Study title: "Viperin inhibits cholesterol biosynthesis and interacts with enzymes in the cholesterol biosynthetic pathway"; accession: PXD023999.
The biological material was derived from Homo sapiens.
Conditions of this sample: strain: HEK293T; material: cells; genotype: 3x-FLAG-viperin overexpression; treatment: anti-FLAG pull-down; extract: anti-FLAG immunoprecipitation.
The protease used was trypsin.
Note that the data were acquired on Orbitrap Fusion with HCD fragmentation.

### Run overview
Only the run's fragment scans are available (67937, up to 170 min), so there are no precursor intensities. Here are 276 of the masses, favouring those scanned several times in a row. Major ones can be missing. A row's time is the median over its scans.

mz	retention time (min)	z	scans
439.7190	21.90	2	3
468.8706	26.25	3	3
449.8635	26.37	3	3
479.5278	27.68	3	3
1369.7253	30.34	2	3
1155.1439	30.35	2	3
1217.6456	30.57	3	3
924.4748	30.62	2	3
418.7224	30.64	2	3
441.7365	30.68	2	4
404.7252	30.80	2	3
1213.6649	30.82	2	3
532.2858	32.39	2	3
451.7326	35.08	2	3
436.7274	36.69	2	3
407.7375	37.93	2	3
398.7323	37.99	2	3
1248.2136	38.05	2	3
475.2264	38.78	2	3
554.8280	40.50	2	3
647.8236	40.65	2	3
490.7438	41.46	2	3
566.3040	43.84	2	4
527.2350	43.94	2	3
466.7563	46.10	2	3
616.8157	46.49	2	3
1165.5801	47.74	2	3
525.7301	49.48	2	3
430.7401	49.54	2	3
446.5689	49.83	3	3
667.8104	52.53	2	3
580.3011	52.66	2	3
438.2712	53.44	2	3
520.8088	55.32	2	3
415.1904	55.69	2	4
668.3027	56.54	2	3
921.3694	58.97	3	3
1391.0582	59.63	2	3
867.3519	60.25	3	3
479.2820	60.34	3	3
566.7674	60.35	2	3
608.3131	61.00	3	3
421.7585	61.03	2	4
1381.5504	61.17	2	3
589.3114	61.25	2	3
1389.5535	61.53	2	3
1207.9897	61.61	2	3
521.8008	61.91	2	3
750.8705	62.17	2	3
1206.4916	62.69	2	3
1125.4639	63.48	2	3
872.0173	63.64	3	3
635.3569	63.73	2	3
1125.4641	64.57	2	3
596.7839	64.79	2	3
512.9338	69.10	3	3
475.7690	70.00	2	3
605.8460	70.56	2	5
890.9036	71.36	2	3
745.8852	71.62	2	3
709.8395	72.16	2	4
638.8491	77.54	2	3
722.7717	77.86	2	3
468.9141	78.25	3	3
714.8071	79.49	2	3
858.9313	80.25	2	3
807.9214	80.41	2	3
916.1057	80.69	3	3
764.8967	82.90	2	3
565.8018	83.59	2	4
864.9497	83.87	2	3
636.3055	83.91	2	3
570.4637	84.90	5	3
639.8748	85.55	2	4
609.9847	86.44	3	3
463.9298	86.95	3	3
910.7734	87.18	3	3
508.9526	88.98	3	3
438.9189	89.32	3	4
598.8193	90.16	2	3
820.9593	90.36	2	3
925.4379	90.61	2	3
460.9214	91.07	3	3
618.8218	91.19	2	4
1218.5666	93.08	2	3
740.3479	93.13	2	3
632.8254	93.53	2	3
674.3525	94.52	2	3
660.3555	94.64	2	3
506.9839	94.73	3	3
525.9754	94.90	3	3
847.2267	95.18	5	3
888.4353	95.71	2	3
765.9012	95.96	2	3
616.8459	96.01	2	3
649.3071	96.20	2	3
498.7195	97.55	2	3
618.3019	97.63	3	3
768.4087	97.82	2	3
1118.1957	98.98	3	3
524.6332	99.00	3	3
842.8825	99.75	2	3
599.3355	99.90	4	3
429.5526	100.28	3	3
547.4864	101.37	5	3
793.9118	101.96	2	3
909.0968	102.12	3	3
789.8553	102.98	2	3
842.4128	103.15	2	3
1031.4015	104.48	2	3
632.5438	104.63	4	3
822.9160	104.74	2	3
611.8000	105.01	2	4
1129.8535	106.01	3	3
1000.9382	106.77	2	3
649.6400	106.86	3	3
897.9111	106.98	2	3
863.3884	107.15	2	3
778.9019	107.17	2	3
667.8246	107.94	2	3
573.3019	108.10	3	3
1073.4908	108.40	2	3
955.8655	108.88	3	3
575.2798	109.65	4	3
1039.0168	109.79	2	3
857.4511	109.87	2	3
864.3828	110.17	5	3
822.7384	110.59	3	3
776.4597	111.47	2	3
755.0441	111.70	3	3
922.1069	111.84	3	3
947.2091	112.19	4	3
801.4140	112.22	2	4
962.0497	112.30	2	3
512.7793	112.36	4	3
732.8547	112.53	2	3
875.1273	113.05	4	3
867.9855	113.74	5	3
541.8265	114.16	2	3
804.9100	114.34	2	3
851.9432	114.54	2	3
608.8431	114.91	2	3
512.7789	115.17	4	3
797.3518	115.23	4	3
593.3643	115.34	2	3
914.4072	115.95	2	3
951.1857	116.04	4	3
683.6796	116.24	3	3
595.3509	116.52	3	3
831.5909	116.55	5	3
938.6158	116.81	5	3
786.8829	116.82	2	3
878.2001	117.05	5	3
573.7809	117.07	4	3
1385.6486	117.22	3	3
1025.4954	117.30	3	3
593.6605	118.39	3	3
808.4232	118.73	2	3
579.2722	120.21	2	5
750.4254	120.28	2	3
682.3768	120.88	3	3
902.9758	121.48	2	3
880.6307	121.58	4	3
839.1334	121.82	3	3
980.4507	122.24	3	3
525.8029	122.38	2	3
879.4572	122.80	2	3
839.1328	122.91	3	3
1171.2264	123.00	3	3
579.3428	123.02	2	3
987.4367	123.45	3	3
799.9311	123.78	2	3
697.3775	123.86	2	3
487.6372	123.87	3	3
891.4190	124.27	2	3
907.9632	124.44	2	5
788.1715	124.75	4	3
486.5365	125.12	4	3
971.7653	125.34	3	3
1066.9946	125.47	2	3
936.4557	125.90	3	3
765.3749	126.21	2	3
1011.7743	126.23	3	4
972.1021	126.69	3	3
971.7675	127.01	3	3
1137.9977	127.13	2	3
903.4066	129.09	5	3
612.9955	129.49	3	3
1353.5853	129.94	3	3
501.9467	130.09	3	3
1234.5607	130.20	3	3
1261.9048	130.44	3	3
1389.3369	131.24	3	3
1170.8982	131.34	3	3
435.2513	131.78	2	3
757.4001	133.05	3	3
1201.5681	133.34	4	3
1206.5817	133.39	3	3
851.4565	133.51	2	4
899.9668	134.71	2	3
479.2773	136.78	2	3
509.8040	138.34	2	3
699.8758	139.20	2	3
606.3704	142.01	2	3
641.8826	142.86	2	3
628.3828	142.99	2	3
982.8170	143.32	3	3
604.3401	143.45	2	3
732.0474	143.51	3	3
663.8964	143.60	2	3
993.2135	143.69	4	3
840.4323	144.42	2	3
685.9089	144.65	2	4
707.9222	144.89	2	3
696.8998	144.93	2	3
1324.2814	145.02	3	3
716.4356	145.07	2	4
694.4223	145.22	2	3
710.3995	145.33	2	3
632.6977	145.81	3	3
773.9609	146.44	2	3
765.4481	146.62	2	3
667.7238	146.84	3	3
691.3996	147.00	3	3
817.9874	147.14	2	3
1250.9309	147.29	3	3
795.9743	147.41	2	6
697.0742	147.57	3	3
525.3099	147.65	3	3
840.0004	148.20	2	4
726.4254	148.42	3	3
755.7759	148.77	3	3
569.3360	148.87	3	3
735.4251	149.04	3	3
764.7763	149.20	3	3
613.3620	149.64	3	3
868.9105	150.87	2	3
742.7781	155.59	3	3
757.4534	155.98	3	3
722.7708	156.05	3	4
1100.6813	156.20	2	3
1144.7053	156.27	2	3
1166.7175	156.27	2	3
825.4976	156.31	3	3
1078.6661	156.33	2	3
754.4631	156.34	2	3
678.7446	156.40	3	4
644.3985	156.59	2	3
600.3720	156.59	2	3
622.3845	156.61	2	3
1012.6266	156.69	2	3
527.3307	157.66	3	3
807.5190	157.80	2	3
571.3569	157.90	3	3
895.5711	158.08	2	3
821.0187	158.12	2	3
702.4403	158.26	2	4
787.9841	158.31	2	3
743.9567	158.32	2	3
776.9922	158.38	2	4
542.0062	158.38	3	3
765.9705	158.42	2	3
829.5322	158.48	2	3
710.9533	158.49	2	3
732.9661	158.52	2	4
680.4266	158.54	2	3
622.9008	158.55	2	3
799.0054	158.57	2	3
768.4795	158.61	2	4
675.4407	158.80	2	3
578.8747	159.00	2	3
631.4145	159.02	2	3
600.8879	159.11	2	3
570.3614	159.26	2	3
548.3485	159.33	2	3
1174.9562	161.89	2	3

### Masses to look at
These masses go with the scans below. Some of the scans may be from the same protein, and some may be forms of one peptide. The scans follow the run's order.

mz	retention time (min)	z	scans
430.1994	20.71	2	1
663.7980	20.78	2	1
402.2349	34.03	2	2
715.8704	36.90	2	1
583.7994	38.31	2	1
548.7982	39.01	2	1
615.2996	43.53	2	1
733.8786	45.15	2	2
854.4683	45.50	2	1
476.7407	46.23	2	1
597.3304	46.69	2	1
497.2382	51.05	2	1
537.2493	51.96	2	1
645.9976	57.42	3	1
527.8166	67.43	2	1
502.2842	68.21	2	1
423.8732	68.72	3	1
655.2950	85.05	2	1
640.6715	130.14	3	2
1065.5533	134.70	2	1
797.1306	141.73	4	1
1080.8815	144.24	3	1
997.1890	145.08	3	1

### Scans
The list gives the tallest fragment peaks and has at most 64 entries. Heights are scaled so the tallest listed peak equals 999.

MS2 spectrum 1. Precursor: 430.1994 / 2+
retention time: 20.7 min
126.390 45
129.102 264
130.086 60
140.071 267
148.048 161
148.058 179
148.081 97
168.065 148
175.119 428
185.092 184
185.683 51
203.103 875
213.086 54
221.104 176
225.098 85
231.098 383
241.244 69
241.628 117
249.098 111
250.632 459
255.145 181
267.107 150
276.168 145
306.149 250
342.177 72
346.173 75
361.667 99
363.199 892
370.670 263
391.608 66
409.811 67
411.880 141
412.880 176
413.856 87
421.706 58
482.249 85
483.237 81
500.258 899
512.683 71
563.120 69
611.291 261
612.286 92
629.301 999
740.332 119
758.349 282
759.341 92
Suggested sequence: TEEHSTR
Confidence: 99%
Fragment matches:
y1: 175.119
a2: 203.103
b2-H2O: 213.086
HS internal: 225.098
b2: 231.098
y4-H2O²⁺: 241.628
EH-H2O internal: 249.098
y4²⁺: 250.632
EH internal: 267.107
y2: 276.168
y5-H2O²⁺: 306.149
y3-NH3: 346.173
y3: 363.199
y6-H2O²⁺: 370.670
y4-H2O: 482.249
y4-NH3: 483.237
y4: 500.258
y5-H2O: 611.291
y5: 629.301
y6-H2O: 740.332
y6: 758.349

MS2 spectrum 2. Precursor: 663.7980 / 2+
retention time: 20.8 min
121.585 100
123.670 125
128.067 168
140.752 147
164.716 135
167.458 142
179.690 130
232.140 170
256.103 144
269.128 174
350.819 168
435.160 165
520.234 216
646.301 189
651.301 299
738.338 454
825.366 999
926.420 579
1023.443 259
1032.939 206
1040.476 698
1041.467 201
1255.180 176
Suggested sequence: ASQNTSSSNSSTR
Confidence: 90%
Fragment matches:
b3-H2O: 269.128
y6: 651.301
y7: 738.338
y8: 825.366
y9: 926.420
y10-NH3: 1023.443
y10: 1040.476

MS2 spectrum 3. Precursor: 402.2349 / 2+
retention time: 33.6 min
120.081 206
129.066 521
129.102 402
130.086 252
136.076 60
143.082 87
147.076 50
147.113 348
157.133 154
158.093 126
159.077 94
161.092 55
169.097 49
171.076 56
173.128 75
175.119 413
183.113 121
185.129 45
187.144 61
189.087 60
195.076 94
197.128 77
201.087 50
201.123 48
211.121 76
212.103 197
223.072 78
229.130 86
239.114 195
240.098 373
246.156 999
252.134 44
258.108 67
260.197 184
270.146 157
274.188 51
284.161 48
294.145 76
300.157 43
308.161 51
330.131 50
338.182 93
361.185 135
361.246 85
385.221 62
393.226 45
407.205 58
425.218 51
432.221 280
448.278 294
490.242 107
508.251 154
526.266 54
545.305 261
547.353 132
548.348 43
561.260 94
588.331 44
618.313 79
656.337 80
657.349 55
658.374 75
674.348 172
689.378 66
Suggested sequence: QQVSTLK
Confidence: 99%
Fragment matches:
y1-H2O: 129.102
y1-NH3: 130.086
y1: 147.113
a2: 229.130
b2-H2O: 239.114
b2-NH3: 240.098
y2: 260.197
b3-H2O: 338.182
y3: 361.246
precursor-H2O²⁺: 393.226
b4-H2O: 425.218
y4: 448.278
b5-H2O: 526.266
y5: 547.353
y6-NH3: 658.374

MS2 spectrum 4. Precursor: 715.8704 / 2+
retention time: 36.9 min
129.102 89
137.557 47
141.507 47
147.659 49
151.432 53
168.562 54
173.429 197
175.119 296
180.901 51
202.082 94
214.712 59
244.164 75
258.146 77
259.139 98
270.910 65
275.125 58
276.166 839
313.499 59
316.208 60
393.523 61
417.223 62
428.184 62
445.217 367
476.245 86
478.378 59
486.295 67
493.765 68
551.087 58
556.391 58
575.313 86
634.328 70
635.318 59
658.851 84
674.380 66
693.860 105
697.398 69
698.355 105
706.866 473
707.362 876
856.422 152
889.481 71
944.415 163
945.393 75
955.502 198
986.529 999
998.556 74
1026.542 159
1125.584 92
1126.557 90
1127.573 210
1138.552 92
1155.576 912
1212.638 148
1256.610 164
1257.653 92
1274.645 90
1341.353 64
Suggested sequence: NSSRPSQVVAETR
Confidence: 99%
Fragment matches:
y1: 175.119
b2: 202.082
y2-NH3: 259.139
y2: 276.166
a4: 417.223
b4-NH3: 428.184
b4: 445.217
y4: 476.245
y9²⁺: 493.765
y5: 575.313
y12²⁺: 658.851
y6: 674.380
precursor-H2O²⁺: 706.866
precursor-NH3²⁺: 707.362
b8: 856.422
y8: 889.481
b9: 955.502
y9: 986.529
b10: 1026.542
y10-NH3: 1125.584
a11: 1127.573
b11-NH3: 1138.552
b11: 1155.576
y11-NH3: 1212.638
b12: 1256.610

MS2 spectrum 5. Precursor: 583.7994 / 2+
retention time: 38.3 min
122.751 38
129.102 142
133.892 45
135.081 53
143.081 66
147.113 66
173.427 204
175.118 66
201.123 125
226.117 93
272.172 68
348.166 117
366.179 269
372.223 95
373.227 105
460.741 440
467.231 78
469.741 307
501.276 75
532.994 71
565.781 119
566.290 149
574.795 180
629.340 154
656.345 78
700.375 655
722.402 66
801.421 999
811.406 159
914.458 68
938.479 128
Suggested sequence: EVHTAQTQPR
Confidence: 99%
Fragment matches:
y1: 175.118
a2: 201.123
QP internal: 226.117
y2: 272.172
b3-H2O: 348.166
b3: 366.179
y8-H2O²⁺: 460.741
b4: 467.231
y8²⁺: 469.741
y4: 501.276
precursor-H2O²⁺: 574.795
y5: 629.340
y6: 700.375
y7: 801.421
y8: 938.479

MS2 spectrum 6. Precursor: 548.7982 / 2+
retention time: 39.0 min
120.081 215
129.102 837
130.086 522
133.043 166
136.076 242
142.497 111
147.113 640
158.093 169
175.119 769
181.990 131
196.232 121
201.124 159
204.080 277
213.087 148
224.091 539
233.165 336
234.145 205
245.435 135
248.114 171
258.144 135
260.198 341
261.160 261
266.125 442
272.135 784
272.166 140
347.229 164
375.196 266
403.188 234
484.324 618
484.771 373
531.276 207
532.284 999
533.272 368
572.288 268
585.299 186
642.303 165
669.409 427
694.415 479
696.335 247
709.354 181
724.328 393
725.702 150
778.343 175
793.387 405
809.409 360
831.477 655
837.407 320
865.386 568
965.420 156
Suggested sequence: GAHHYTGLLK
Confidence: 99%
Fragment matches:
y1-H2O: 129.102
y1-NH3: 130.086
imm Y: 136.076
y1: 147.113
b3-H2O: 248.114
y2: 260.198
b3: 266.125
b4: 403.188
y8²⁺: 484.771
y6: 694.415
b7: 724.328
a8: 809.409
y7: 831.477
b8: 837.407

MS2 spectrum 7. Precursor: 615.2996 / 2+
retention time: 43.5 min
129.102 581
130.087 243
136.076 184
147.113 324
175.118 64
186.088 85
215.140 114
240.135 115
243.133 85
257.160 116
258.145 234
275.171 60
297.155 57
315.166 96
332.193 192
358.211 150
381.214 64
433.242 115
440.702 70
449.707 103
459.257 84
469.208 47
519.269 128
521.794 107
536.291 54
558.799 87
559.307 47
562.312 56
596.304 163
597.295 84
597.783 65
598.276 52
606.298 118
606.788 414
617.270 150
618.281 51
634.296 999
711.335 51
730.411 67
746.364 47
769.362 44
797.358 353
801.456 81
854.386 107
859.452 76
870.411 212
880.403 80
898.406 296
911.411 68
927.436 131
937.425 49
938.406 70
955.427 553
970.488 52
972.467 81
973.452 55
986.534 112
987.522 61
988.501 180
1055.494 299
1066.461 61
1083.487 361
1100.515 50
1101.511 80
Suggested sequence: RSFQDYTGQK
Confidence: 99%
Fragment matches:
y1-H2O: 129.102
y1-NH3: 130.087
imm Y: 136.076
y1: 147.113
GQ internal: 186.088
y2-H2O: 257.160
y2-NH3: 258.145
y2: 275.171
y3-NH3: 315.166
y3: 332.193
y4: 433.242
b7-H2O²⁺: 440.702
b7²⁺: 449.707
b8-H2O²⁺: 469.208
b4: 519.269
y5: 596.304
precursor-H2O²⁺: 606.298
precursor-NH3²⁺: 606.788
b5-NH3: 617.270
b5: 634.296
y6: 711.335
a6: 769.362
b6: 797.358
a7: 870.411
b7-H2O: 880.403
b7: 898.406
a8: 927.436
b8-H2O: 937.425
b8-NH3: 938.406
b8: 955.427
a9: 1055.494
b9-NH3: 1066.461
b9: 1083.487
Probable co-eluting peptide: LEGQATAVTPNK (2+, m/z 614.83): b2 243.133, y3 358.211, y4 459.257, y7 730.411, y10 986.534

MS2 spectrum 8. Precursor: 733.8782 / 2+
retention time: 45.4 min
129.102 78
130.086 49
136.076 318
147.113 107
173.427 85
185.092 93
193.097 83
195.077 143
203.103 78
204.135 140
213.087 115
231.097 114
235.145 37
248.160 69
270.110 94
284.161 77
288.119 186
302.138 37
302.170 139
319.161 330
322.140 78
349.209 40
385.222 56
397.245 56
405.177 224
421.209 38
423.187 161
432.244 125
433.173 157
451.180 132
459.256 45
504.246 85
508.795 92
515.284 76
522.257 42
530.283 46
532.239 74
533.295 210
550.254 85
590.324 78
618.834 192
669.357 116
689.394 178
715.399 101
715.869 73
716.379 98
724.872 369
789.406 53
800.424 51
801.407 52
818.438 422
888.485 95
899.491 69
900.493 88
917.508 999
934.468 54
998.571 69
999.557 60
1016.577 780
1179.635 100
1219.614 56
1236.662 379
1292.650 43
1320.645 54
Suggested sequence: ETGYVVERPSTTK
Confidence: 99%
Fragment matches:
y1-H2O: 129.102
y1-NH3: 130.086
imm Y: 136.076
y1: 147.113
PS internal: 185.092
a2: 203.103
b2-H2O: 213.087
b2: 231.097
y2: 248.160
b3-H2O: 270.110
b3: 288.119
TGY internal: 322.140
y3: 349.209
VER internal: 385.222
TGYV internal: 421.209
a4: 423.187
b4-H2O: 433.173
b4: 451.180
y8²⁺: 459.256
y9²⁺: 508.795
y5-H2O: 515.284
a5: 522.257
b5-H2O: 532.239
y5: 533.295
b5: 550.254
y10²⁺: 590.324
y11²⁺: 618.834
y12²⁺: 669.357
y6: 689.394
precursor-H2O²⁺: 724.872
y7-H2O: 800.424
y7-NH3: 801.407
y7: 818.438
y8-H2O: 899.491
y8: 917.508
b8: 934.468
y9-H2O: 998.571
y9-NH3: 999.557
y9: 1016.577
y10: 1179.635
y11: 1236.662
a12: 1292.650
b12: 1320.645

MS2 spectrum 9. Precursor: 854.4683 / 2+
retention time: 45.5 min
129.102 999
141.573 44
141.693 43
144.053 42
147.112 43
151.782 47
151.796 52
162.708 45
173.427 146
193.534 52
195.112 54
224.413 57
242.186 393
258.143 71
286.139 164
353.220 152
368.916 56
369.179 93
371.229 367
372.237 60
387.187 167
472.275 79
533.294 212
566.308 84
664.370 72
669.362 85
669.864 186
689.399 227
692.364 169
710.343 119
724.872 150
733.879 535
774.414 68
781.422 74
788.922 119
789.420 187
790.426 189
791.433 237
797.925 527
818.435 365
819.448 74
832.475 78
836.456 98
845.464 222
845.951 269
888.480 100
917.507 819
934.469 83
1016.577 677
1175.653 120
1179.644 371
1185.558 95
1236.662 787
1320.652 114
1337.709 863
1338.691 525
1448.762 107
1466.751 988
Relative to scan 8, this peptide measures about 241.18 Da heavier. Shared peaks include scan 8's y5, y6, y7, y8, y9, y10, y11 and y12²⁺. Shifted by that mass: scan 8's b2 to 472.275 (b4 here), b4 to 692.364 (b6 here), b5 to 791.433 (b7 here), b8 to 1175.653 (b10 here).
Suggested sequence: LKETGYVVERPSTTK
Confidence: 99%
Fragment matches:
y1-H2O: 129.102
y1: 147.112
b2: 242.186
PST internal: 286.139
b3-H2O: 353.220
b3: 371.229
PSTT internal: 387.187
b4: 472.275
y5: 533.294
a6: 664.370
y12²⁺: 669.362
y6: 689.399
b6: 692.364
y13-H2O²⁺: 724.872
y13²⁺: 733.879
b7-NH3: 774.414
b14²⁺: 781.422
y14-H2O²⁺: 788.922
y14-NH3²⁺: 789.420
b7: 791.433
y14²⁺: 797.925
y7: 818.435
precursor-H2O²⁺: 845.464
precursor-NH3²⁺: 845.951
y8: 917.507
y9: 1016.577
b10: 1175.653
y10: 1179.644
y11: 1236.662
y12: 1337.709
y13-H2O: 1448.762
y13: 1466.751

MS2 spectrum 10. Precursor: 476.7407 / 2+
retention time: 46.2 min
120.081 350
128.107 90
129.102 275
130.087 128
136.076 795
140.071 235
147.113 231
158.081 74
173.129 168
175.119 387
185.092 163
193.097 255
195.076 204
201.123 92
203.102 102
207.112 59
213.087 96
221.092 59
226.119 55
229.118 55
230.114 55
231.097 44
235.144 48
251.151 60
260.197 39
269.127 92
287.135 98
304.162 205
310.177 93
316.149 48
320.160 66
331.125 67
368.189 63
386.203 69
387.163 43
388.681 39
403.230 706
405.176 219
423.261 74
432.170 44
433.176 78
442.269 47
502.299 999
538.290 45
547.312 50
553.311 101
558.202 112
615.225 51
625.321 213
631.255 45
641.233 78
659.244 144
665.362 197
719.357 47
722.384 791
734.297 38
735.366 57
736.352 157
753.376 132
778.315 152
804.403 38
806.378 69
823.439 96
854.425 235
Against scan 8, the neutral mass is about 514.27 Da lighter. Recurring here: that scan's b2. Shifted by that mass: scan 8's y6 to 175.119 (y1 here), y7 to 304.162 (y2 here), y8 to 403.230 (y3 here), y9 to 502.299 (y4 here), y10 to 665.362 (y5 here).
Suggested sequence: ETGYVVER
Confidence: 99%
Fragment matches:
imm Y: 136.076
y1: 175.119
GY-CO internal: 193.097
VE-CO internal: 201.123
a2: 203.102
b2-H2O: 213.087
GY internal: 221.092
VE internal: 229.118
b2: 231.097
y2-NH3: 287.135
y2: 304.162
GYV internal: 320.160
y3-NH3: 386.203
y3: 403.230
b4-H2O: 433.176
y4: 502.299
y5: 665.362
y6: 722.384
y7: 823.439

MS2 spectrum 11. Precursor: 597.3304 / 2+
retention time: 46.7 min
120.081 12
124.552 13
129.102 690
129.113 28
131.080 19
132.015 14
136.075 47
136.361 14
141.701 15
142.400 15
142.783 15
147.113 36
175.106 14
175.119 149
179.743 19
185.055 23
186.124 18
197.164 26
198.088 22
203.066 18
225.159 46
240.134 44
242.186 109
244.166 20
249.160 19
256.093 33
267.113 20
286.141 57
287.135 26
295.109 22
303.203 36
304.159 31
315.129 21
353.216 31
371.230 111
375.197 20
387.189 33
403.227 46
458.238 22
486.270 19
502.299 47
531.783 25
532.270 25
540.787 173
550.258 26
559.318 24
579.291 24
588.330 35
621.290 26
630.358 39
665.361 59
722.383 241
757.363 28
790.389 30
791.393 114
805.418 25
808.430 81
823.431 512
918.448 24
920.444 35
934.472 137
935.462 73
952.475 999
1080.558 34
Compared with scan 10, this peptide measures about 241.18 Da heavier. The peaks in common include that scan's y1, y2, y3, y4, y5, y6 and y7.
Suggested sequence: LKETGYVVER
Confidence: 99%
Fragment matches:
imm R: 129.113
imm Y: 136.075
y1: 175.119
b2-NH3: 225.159
b2: 242.186
y2-NH3: 287.135
y2: 304.159
b3-H2O: 353.216
b3: 371.230
y3: 403.227
y4: 502.299
y9-H2O²⁺: 531.783
y9-NH3²⁺: 532.270
y9²⁺: 540.787
precursor-H2O²⁺: 588.330
y5: 665.361
y6: 722.383
y7-H2O: 805.418
y7: 823.431
y8-H2O: 934.472
y8: 952.475
y9: 1080.558

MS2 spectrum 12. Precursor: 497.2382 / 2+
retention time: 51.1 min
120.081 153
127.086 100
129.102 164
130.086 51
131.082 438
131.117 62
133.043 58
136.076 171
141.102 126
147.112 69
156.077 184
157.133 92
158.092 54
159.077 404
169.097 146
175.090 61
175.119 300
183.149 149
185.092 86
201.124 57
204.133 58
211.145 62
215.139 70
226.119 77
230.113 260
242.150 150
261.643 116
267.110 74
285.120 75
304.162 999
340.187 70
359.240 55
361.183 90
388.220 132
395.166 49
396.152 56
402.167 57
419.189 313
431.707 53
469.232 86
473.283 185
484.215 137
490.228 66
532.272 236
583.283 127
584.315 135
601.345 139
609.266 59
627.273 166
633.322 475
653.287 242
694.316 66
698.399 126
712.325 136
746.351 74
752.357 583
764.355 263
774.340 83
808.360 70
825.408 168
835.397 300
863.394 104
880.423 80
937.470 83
Suggested sequence: SAAMTLN(+0.98)ER
Confidence: 99%
Fragment matches:
a2: 131.082
y1-NH3: 158.092
b2: 159.077
y1: 175.119
TL internal: 215.139
b3: 230.113
y2: 304.162
y3-NH3: 402.167
y3: 419.189
y4: 532.272
y5: 633.322
y6-H2O: 746.351
y6: 764.355
y7: 835.397

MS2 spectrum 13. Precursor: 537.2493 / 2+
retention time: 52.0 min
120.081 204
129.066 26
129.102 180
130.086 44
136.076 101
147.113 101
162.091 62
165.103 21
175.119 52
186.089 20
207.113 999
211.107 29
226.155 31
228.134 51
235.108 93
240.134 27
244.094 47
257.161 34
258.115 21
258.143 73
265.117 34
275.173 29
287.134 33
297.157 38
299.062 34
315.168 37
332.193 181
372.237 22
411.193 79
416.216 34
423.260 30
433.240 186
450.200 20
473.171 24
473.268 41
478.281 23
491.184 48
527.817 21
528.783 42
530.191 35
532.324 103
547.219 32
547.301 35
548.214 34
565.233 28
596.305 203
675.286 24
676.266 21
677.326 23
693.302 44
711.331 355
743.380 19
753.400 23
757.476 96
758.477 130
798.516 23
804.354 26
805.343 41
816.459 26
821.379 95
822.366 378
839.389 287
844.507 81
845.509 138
Against scan 7, this peptide measures about 156.10 Da lighter. Shared peaks include scan 7's y1, y2, y3, y4, y5 and y6.
Suggested sequence: SFQDYTGQK
Confidence: 99%
Fragment matches:
imm F: 120.081
y1-H2O: 129.102
y1-NH3: 130.086
imm Y: 136.076
y1: 147.113
GQ internal: 186.089
a2: 207.113
b2: 235.108
QD internal: 244.094
y2-H2O: 257.161
y2-NH3: 258.143
YT internal: 265.117
y2: 275.173
TGQ internal: 287.134
y3-NH3: 315.168
y3: 332.193
y7-H2O²⁺: 411.193
y4-NH3: 416.216
y4: 433.240
YTGQ internal: 450.200
y5: 596.305
y6: 711.331
y7-H2O: 821.379
y7-NH3: 822.366
y7: 839.389

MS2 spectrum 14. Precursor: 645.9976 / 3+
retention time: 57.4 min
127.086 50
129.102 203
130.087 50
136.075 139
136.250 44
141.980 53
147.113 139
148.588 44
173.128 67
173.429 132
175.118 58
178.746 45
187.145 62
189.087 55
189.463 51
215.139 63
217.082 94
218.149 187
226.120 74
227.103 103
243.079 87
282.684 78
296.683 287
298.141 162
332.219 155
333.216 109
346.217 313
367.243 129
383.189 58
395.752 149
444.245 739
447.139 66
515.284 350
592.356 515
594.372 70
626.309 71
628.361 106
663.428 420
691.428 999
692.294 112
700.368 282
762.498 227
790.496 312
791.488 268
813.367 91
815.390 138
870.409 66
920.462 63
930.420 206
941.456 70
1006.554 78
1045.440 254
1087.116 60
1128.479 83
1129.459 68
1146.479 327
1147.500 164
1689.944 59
Suggested sequence: PLRPQVVTDDDGQAPEAK
Confidence: 99%
Fragment matches:
y1-H2O: 129.102
y1-NH3: 130.087
y1: 147.113
b3-H2O²⁺: 175.118
TD-CO internal: 189.087
TD internal: 217.082
y2: 218.149
PQ internal: 226.120
PE internal: 227.103
b5²⁺: 296.683
APE internal: 298.141
b6²⁺: 346.217
b3: 367.243
b7²⁺: 395.752
y4: 444.245
TDDD internal: 447.139
y5: 515.284
b5: 592.356
y6-NH3: 626.309
a6: 663.428
b6: 691.428
y7: 700.368
a7: 762.498
b7: 790.496
y8: 815.390
y9: 930.420
b9: 1006.554
y10: 1045.440
y11-H2O: 1128.479
y11-NH3: 1129.459
y11: 1146.479

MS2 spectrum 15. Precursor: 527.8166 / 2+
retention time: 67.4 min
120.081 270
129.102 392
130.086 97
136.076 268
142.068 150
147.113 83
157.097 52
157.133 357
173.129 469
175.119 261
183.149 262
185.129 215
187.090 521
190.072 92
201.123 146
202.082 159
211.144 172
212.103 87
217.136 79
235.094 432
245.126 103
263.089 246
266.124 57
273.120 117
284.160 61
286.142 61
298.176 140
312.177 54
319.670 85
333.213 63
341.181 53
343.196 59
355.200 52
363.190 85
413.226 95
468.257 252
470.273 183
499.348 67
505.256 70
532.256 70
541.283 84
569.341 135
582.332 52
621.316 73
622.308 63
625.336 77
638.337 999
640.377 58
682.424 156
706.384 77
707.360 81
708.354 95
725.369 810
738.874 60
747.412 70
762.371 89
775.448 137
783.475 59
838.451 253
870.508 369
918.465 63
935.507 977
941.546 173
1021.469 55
Suggested sequence: LASTLVHSVK
Confidence: 99%
Fragment matches:
y1-H2O: 129.102
y1-NH3: 130.086
y1: 147.113
a2: 157.133
b2: 185.129
y3: 333.213
b4-H2O: 355.200
y4: 470.273
y5: 569.341
y6: 682.424
y7: 783.475
y8: 870.508
y9: 941.546

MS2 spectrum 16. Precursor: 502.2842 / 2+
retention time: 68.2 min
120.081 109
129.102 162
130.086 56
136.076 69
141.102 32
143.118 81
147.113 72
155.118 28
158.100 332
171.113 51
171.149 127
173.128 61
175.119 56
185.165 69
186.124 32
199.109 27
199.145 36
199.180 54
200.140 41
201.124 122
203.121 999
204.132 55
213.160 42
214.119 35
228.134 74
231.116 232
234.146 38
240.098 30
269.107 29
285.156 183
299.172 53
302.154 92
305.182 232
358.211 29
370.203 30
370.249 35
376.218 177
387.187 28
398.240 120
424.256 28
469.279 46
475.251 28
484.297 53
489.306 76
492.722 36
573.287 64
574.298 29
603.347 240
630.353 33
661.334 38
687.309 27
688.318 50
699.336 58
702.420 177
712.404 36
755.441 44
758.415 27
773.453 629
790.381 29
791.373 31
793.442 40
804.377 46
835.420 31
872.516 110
Suggested sequence: MVAVNLATGK
Confidence: 99%
Fragment matches:
y1-H2O: 129.102
y1-NH3: 130.086
VA-CO internal: 143.118
y1: 147.113
VA internal: 171.113
y2-H2O: 186.124
NL-CO internal: 200.140
a2: 203.121
y2: 204.132
VN internal: 214.119
NL internal: 228.134
b2: 231.116
AVN internal: 285.156
NLA internal: 299.172
b3: 302.154
y3: 305.182
y4-H2O: 358.211
y4: 376.218
AVNL internal: 398.240
y5: 489.306
y6: 603.347
y7: 702.420
y8-H2O: 755.441
y8: 773.453
y9: 872.516

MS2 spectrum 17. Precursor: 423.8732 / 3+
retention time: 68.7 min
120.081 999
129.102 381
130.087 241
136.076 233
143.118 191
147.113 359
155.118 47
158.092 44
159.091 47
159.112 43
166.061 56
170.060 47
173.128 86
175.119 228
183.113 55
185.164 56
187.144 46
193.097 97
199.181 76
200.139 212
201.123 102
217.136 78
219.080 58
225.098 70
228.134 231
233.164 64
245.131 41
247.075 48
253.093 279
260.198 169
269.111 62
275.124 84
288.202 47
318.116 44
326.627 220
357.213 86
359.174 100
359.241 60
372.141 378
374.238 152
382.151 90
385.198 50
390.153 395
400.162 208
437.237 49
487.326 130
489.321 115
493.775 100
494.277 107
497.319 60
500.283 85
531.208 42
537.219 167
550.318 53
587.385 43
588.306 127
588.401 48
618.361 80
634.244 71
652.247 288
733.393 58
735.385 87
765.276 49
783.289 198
Suggested sequence: DHHFDMINIK
Confidence: 99%
Fragment matches:
imm F: 120.081
y1-H2O: 129.102
y1-NH3: 130.087
y1: 147.113
IN-CO internal: 200.139
MI-CO internal: 217.136
DM-CO internal: 219.080
a2: 225.098
IN internal: 228.134
MI internal: 245.131
DM internal: 247.075
b2: 253.093
y2: 260.198
b4²⁺: 269.111
HH internal: 275.124
b5²⁺: 326.627
y3-NH3: 357.213
MIN internal: 359.174
b3-H2O: 372.141
y3: 374.238
b3: 390.153
HFD internal: 400.162
y4: 487.326
b4: 537.219
y5: 618.361
b5-H2O: 634.244
b5: 652.247
y6: 733.393
b6-H2O: 765.276
b6: 783.289

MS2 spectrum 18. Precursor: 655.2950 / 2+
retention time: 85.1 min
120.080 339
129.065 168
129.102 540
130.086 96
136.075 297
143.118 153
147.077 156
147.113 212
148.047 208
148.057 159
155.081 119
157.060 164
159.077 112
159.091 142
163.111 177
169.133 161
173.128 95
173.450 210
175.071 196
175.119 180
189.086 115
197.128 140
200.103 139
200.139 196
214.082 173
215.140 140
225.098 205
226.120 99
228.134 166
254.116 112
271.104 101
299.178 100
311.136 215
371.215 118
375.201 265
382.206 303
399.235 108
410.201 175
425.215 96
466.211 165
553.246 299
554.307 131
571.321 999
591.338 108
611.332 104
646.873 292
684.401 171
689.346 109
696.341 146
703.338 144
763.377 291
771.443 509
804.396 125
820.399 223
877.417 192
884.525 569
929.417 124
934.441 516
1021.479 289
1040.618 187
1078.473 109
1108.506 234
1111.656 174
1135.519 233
Suggested sequence: SSGGSGGGPLSHFY
Confidence: 99%
Fragment matches:
imm F: 120.080
imm Y: 136.075
a2: 147.077
b2-H2O: 157.060
b2: 175.071
b3-H2O: 214.082
b4-H2O: 271.104
y3: 466.211
y4: 553.246
y6: 763.377
y7: 820.399
y8: 877.417
y9: 934.441
y10: 1021.479
y12: 1135.519

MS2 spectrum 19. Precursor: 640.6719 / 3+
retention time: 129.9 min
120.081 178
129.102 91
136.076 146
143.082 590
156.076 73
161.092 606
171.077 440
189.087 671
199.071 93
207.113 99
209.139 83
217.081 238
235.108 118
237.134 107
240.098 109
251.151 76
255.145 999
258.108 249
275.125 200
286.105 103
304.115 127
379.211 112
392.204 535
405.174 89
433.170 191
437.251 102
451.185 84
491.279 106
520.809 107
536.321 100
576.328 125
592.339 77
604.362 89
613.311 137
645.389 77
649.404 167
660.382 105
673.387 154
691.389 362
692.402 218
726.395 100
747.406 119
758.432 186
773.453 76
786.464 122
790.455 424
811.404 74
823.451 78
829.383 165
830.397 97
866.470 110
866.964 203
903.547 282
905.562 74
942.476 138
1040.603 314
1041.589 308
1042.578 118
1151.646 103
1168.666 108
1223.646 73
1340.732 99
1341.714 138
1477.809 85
Suggested sequence: STSESFIQHIVSLVHHV
Confidence: 99%
Fragment matches:
imm F: 120.081
a2: 161.092
b2-H2O: 171.077
b2: 189.087
SE-H2O internal: 199.071
SF-CO internal: 207.113
SE internal: 217.081
SF internal: 235.108
y2-H2O: 237.134
HI internal: 251.151
y2: 255.145
b3-H2O: 258.108
HH internal: 275.125
SES-H2O internal: 286.105
SES internal: 304.115
IQH internal: 379.211
y3: 392.204
HIVS internal: 437.251
SESF internal: 451.185
y4: 491.279
y9²⁺: 520.809
y10-NH3²⁺: 576.328
y5: 604.362
y6-H2O: 673.387
y6: 691.389
y13²⁺: 758.432
y7: 790.455
y15²⁺: 866.470
y15²⁺ M+1: 866.964
y8: 903.547
y9: 1040.603
y10-NH3: 1151.646
y10: 1168.666

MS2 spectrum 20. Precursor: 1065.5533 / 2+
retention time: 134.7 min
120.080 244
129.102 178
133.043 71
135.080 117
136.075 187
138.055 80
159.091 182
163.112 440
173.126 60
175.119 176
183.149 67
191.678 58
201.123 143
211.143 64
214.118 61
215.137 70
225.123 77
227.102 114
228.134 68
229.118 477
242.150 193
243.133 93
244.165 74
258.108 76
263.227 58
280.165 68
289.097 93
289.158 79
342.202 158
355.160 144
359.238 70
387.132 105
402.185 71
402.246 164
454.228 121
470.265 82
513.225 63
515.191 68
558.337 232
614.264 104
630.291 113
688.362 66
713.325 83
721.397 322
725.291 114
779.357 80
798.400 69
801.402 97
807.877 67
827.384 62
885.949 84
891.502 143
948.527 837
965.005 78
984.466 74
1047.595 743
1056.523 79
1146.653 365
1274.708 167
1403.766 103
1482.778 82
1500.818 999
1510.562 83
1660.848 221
Suggested sequence: VEIQC(+57.02)PEQVVGGIYGVLNR
Confidence: 99%
Fragment matches:
imm C(cam): 133.043
imm Y: 136.075
y1: 175.119
a2: 201.123
VGG internal: 214.118
EI-CO internal: 215.137
EI-H2O internal: 225.123
PE internal: 227.102
QV internal: 228.134
b2: 229.118
IQ internal: 242.150
EI internal: 243.133
EQ internal: 258.108
QC(+57.02) internal: 289.097
y2: 289.158
b3: 342.202
PEQ internal: 355.160
C(+57.02)PE internal: 387.132
y3: 402.246
PEQV internal: 454.228
b4: 470.265
QC(+57.02)PE internal: 515.191
y5: 558.337
b5: 630.291
y6: 721.397
y16-H2O²⁺: 885.949
y8: 891.502
y9: 948.527
y10: 1047.595
y11: 1146.653
y12: 1274.708
y13: 1403.766
y14: 1500.818
y15: 1660.848

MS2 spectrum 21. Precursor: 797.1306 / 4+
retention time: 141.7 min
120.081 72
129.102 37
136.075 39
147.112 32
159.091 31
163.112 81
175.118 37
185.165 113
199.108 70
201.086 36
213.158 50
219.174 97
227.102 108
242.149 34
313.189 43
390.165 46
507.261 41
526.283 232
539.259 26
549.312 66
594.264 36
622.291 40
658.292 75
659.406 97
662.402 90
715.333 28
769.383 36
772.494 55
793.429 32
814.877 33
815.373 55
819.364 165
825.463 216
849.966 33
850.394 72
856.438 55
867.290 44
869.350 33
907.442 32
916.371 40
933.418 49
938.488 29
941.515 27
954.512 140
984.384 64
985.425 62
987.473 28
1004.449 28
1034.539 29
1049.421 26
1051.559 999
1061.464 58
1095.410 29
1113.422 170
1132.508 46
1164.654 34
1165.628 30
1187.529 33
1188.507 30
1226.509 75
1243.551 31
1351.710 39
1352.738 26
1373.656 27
Suggested sequence: KHSADVMSEMAQIAEALLQAGANPNMQDSK
Confidence: 90%
Fragment matches:
y1-H2O: 129.102
y1: 147.112
b5: 539.259
b11²⁺: 594.264
b12²⁺: 658.292
b15²⁺: 814.877
b15²⁺ M+1: 815.373
y7: 819.364
b16²⁺: 850.394
y8-NH3: 916.371
y8: 933.418
b9: 985.425
y9: 1004.449
y10: 1061.464
y11: 1132.508
b11: 1187.529
y12-NH3: 1243.551
y13: 1373.656

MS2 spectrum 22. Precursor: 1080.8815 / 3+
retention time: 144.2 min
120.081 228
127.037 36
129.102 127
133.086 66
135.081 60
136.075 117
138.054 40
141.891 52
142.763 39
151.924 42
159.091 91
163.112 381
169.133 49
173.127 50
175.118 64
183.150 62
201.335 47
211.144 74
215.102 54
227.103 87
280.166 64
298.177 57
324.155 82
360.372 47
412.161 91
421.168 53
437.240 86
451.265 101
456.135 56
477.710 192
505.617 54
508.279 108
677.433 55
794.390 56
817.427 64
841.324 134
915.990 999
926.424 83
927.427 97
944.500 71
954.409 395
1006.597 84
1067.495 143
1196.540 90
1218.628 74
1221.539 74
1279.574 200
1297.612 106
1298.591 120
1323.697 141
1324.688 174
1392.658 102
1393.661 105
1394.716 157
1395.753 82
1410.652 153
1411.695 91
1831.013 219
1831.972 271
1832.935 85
Suggested sequence: HLDC(+57.02)NSNLLETIPPELAGMESLELLYLR
Confidence: 90%
Fragment matches:
imm Y: 136.075
y1: 175.118
IP-CO internal: 183.150
IP internal: 211.144
PE internal: 227.103
PPE internal: 324.155
b7-H2O²⁺: 412.161
b7²⁺: 421.168
IPPE internal: 437.240
y3: 451.265
b8²⁺: 477.710
PPELA internal: 508.279
y5: 677.433
b14-NH3²⁺: 794.390
b7: 841.324
y16²⁺: 915.990
b8: 954.409
y8: 1006.597
b9: 1067.495
b10: 1196.540
b11-H2O: 1279.574
y11: 1323.697
b12-H2O: 1392.658
b12-NH3: 1393.661
y12: 1394.716
b12: 1410.652

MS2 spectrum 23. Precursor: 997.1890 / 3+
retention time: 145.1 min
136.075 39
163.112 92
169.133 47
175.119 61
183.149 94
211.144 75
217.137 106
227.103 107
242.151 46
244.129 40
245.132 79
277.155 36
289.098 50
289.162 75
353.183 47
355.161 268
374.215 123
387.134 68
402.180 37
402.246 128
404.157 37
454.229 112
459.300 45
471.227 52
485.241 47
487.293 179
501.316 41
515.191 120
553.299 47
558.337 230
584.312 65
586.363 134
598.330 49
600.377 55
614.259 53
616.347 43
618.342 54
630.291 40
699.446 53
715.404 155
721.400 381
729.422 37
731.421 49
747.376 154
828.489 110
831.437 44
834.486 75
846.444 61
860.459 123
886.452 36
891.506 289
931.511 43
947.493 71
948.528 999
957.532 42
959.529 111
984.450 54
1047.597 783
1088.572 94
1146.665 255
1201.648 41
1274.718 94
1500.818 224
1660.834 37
Compared with scan 20, the neutral mass is about 859.45 Da heavier. Recurring here: scan 20's y5, y6, y8, y9, y10, y11, y12 and y14. Moved by the same mass: scan 20's b2 to 1088.572 (b9 here), b3 to 1201.648 (b10 here).
Suggested sequence: LMEPIYLVEIQC(+57.02)PEQVVGGIYGVLNR
Confidence: 99%
Fragment matches:
imm Y: 136.075
y1: 175.119
PI-CO internal: 183.149
PI internal: 211.144
a2: 217.137
EP internal: 227.103
IQ internal: 242.151
b2: 245.132
IY internal: 277.155
QC(+57.02) internal: 289.098
y2: 289.162
PEQ internal: 355.161
C(+57.02)PE internal: 387.134
IQC(+57.02) internal: 402.180
y3: 402.246
PEQV internal: 454.229
b4: 471.227
PIYL internal: 487.293
y4: 501.316
QC(+57.02)PE internal: 515.191
PEQVV internal: 553.299
y5: 558.337
b5: 584.312
PIYLV internal: 586.363
PIYLVE internal: 715.404
y6: 721.400
b6: 747.376
y7: 834.486
b7: 860.459
y16-NH3²⁺: 886.452
y8: 891.506
y9: 948.528
b8: 959.529
y10: 1047.597
b9: 1088.572
y11: 1146.665
b10: 1201.648
y12: 1274.718
y14: 1500.818

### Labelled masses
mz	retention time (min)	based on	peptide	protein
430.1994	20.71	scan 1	TEEHSTR	BCLAF1
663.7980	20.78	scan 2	ASQNTSSSNSSTR	ZFR
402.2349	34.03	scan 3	QQVSTLK	USO1
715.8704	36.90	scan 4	NSSRPSQVVAETR	EEF2
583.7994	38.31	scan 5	EVHTAQTQPR	-
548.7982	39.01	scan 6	GAHHYTGLLK	HTT
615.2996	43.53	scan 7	RSFQDYTGQK	ZCCHC17
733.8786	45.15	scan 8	ETGYVVERPSTTK	BCLAF1
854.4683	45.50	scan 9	LKETGYVVERPSTTK	BCLAF1
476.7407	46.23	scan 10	ETGYVVER	BCLAF1
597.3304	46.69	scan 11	LKETGYVVER	BCLAF1
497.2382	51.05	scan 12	SAAMTLN(+0.98)ER	BCLAF1
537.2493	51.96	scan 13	SFQDYTGQK	ZCCHC17
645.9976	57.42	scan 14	PLRPQVVTDDDGQAPEAK	APMAP
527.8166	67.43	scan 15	LASTLVHSVK	BCLAF1
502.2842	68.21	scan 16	MVAVNLATGK	RBM6
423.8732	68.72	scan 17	DHHFDMINIK	NDUFAF4
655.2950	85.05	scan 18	SSGGSGGGPLSHFY	RAVER1
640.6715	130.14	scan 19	STSESFIQHIVSLVHHV	BCLAF1
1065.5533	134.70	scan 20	VEIQC(+57.02)PEQVVGGIYGVLNR	EEF2
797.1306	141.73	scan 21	KHSADVMSEMAQIAEALLQAGANPNMQDSK	ANKFY1
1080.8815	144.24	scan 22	HLDC(+57.02)NSNLLETIPPELAGMESLELLYLR	LRRC40
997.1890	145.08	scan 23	LMEPIYLVEIQC(+57.02)PEQVVGGIYGVLNR	EEF2

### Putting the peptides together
- Scans 1, 8, 9, 10, 11, 12, 15 and 19: 8 peptides of Bcl-2-associated transcription factor 1 (BCLAF1, Q9NYF8). These scans cover residues 461-475, 571-580, 600-616, 623-631 and 639-645 of its 920 residues.
- Scans 4, 20 and 23: 3 peptides of Elongation factor 2 (EEF2, P13639). These scans cover residues 740-765 and 827-839 of its 858 residues.
- Scans 7 and 13: 2 peptides of Zinc finger CCHC domain-containing protein 17 (ZCCHC17, Q9NP64). These scans cover residues 113-122 of its 241 residues.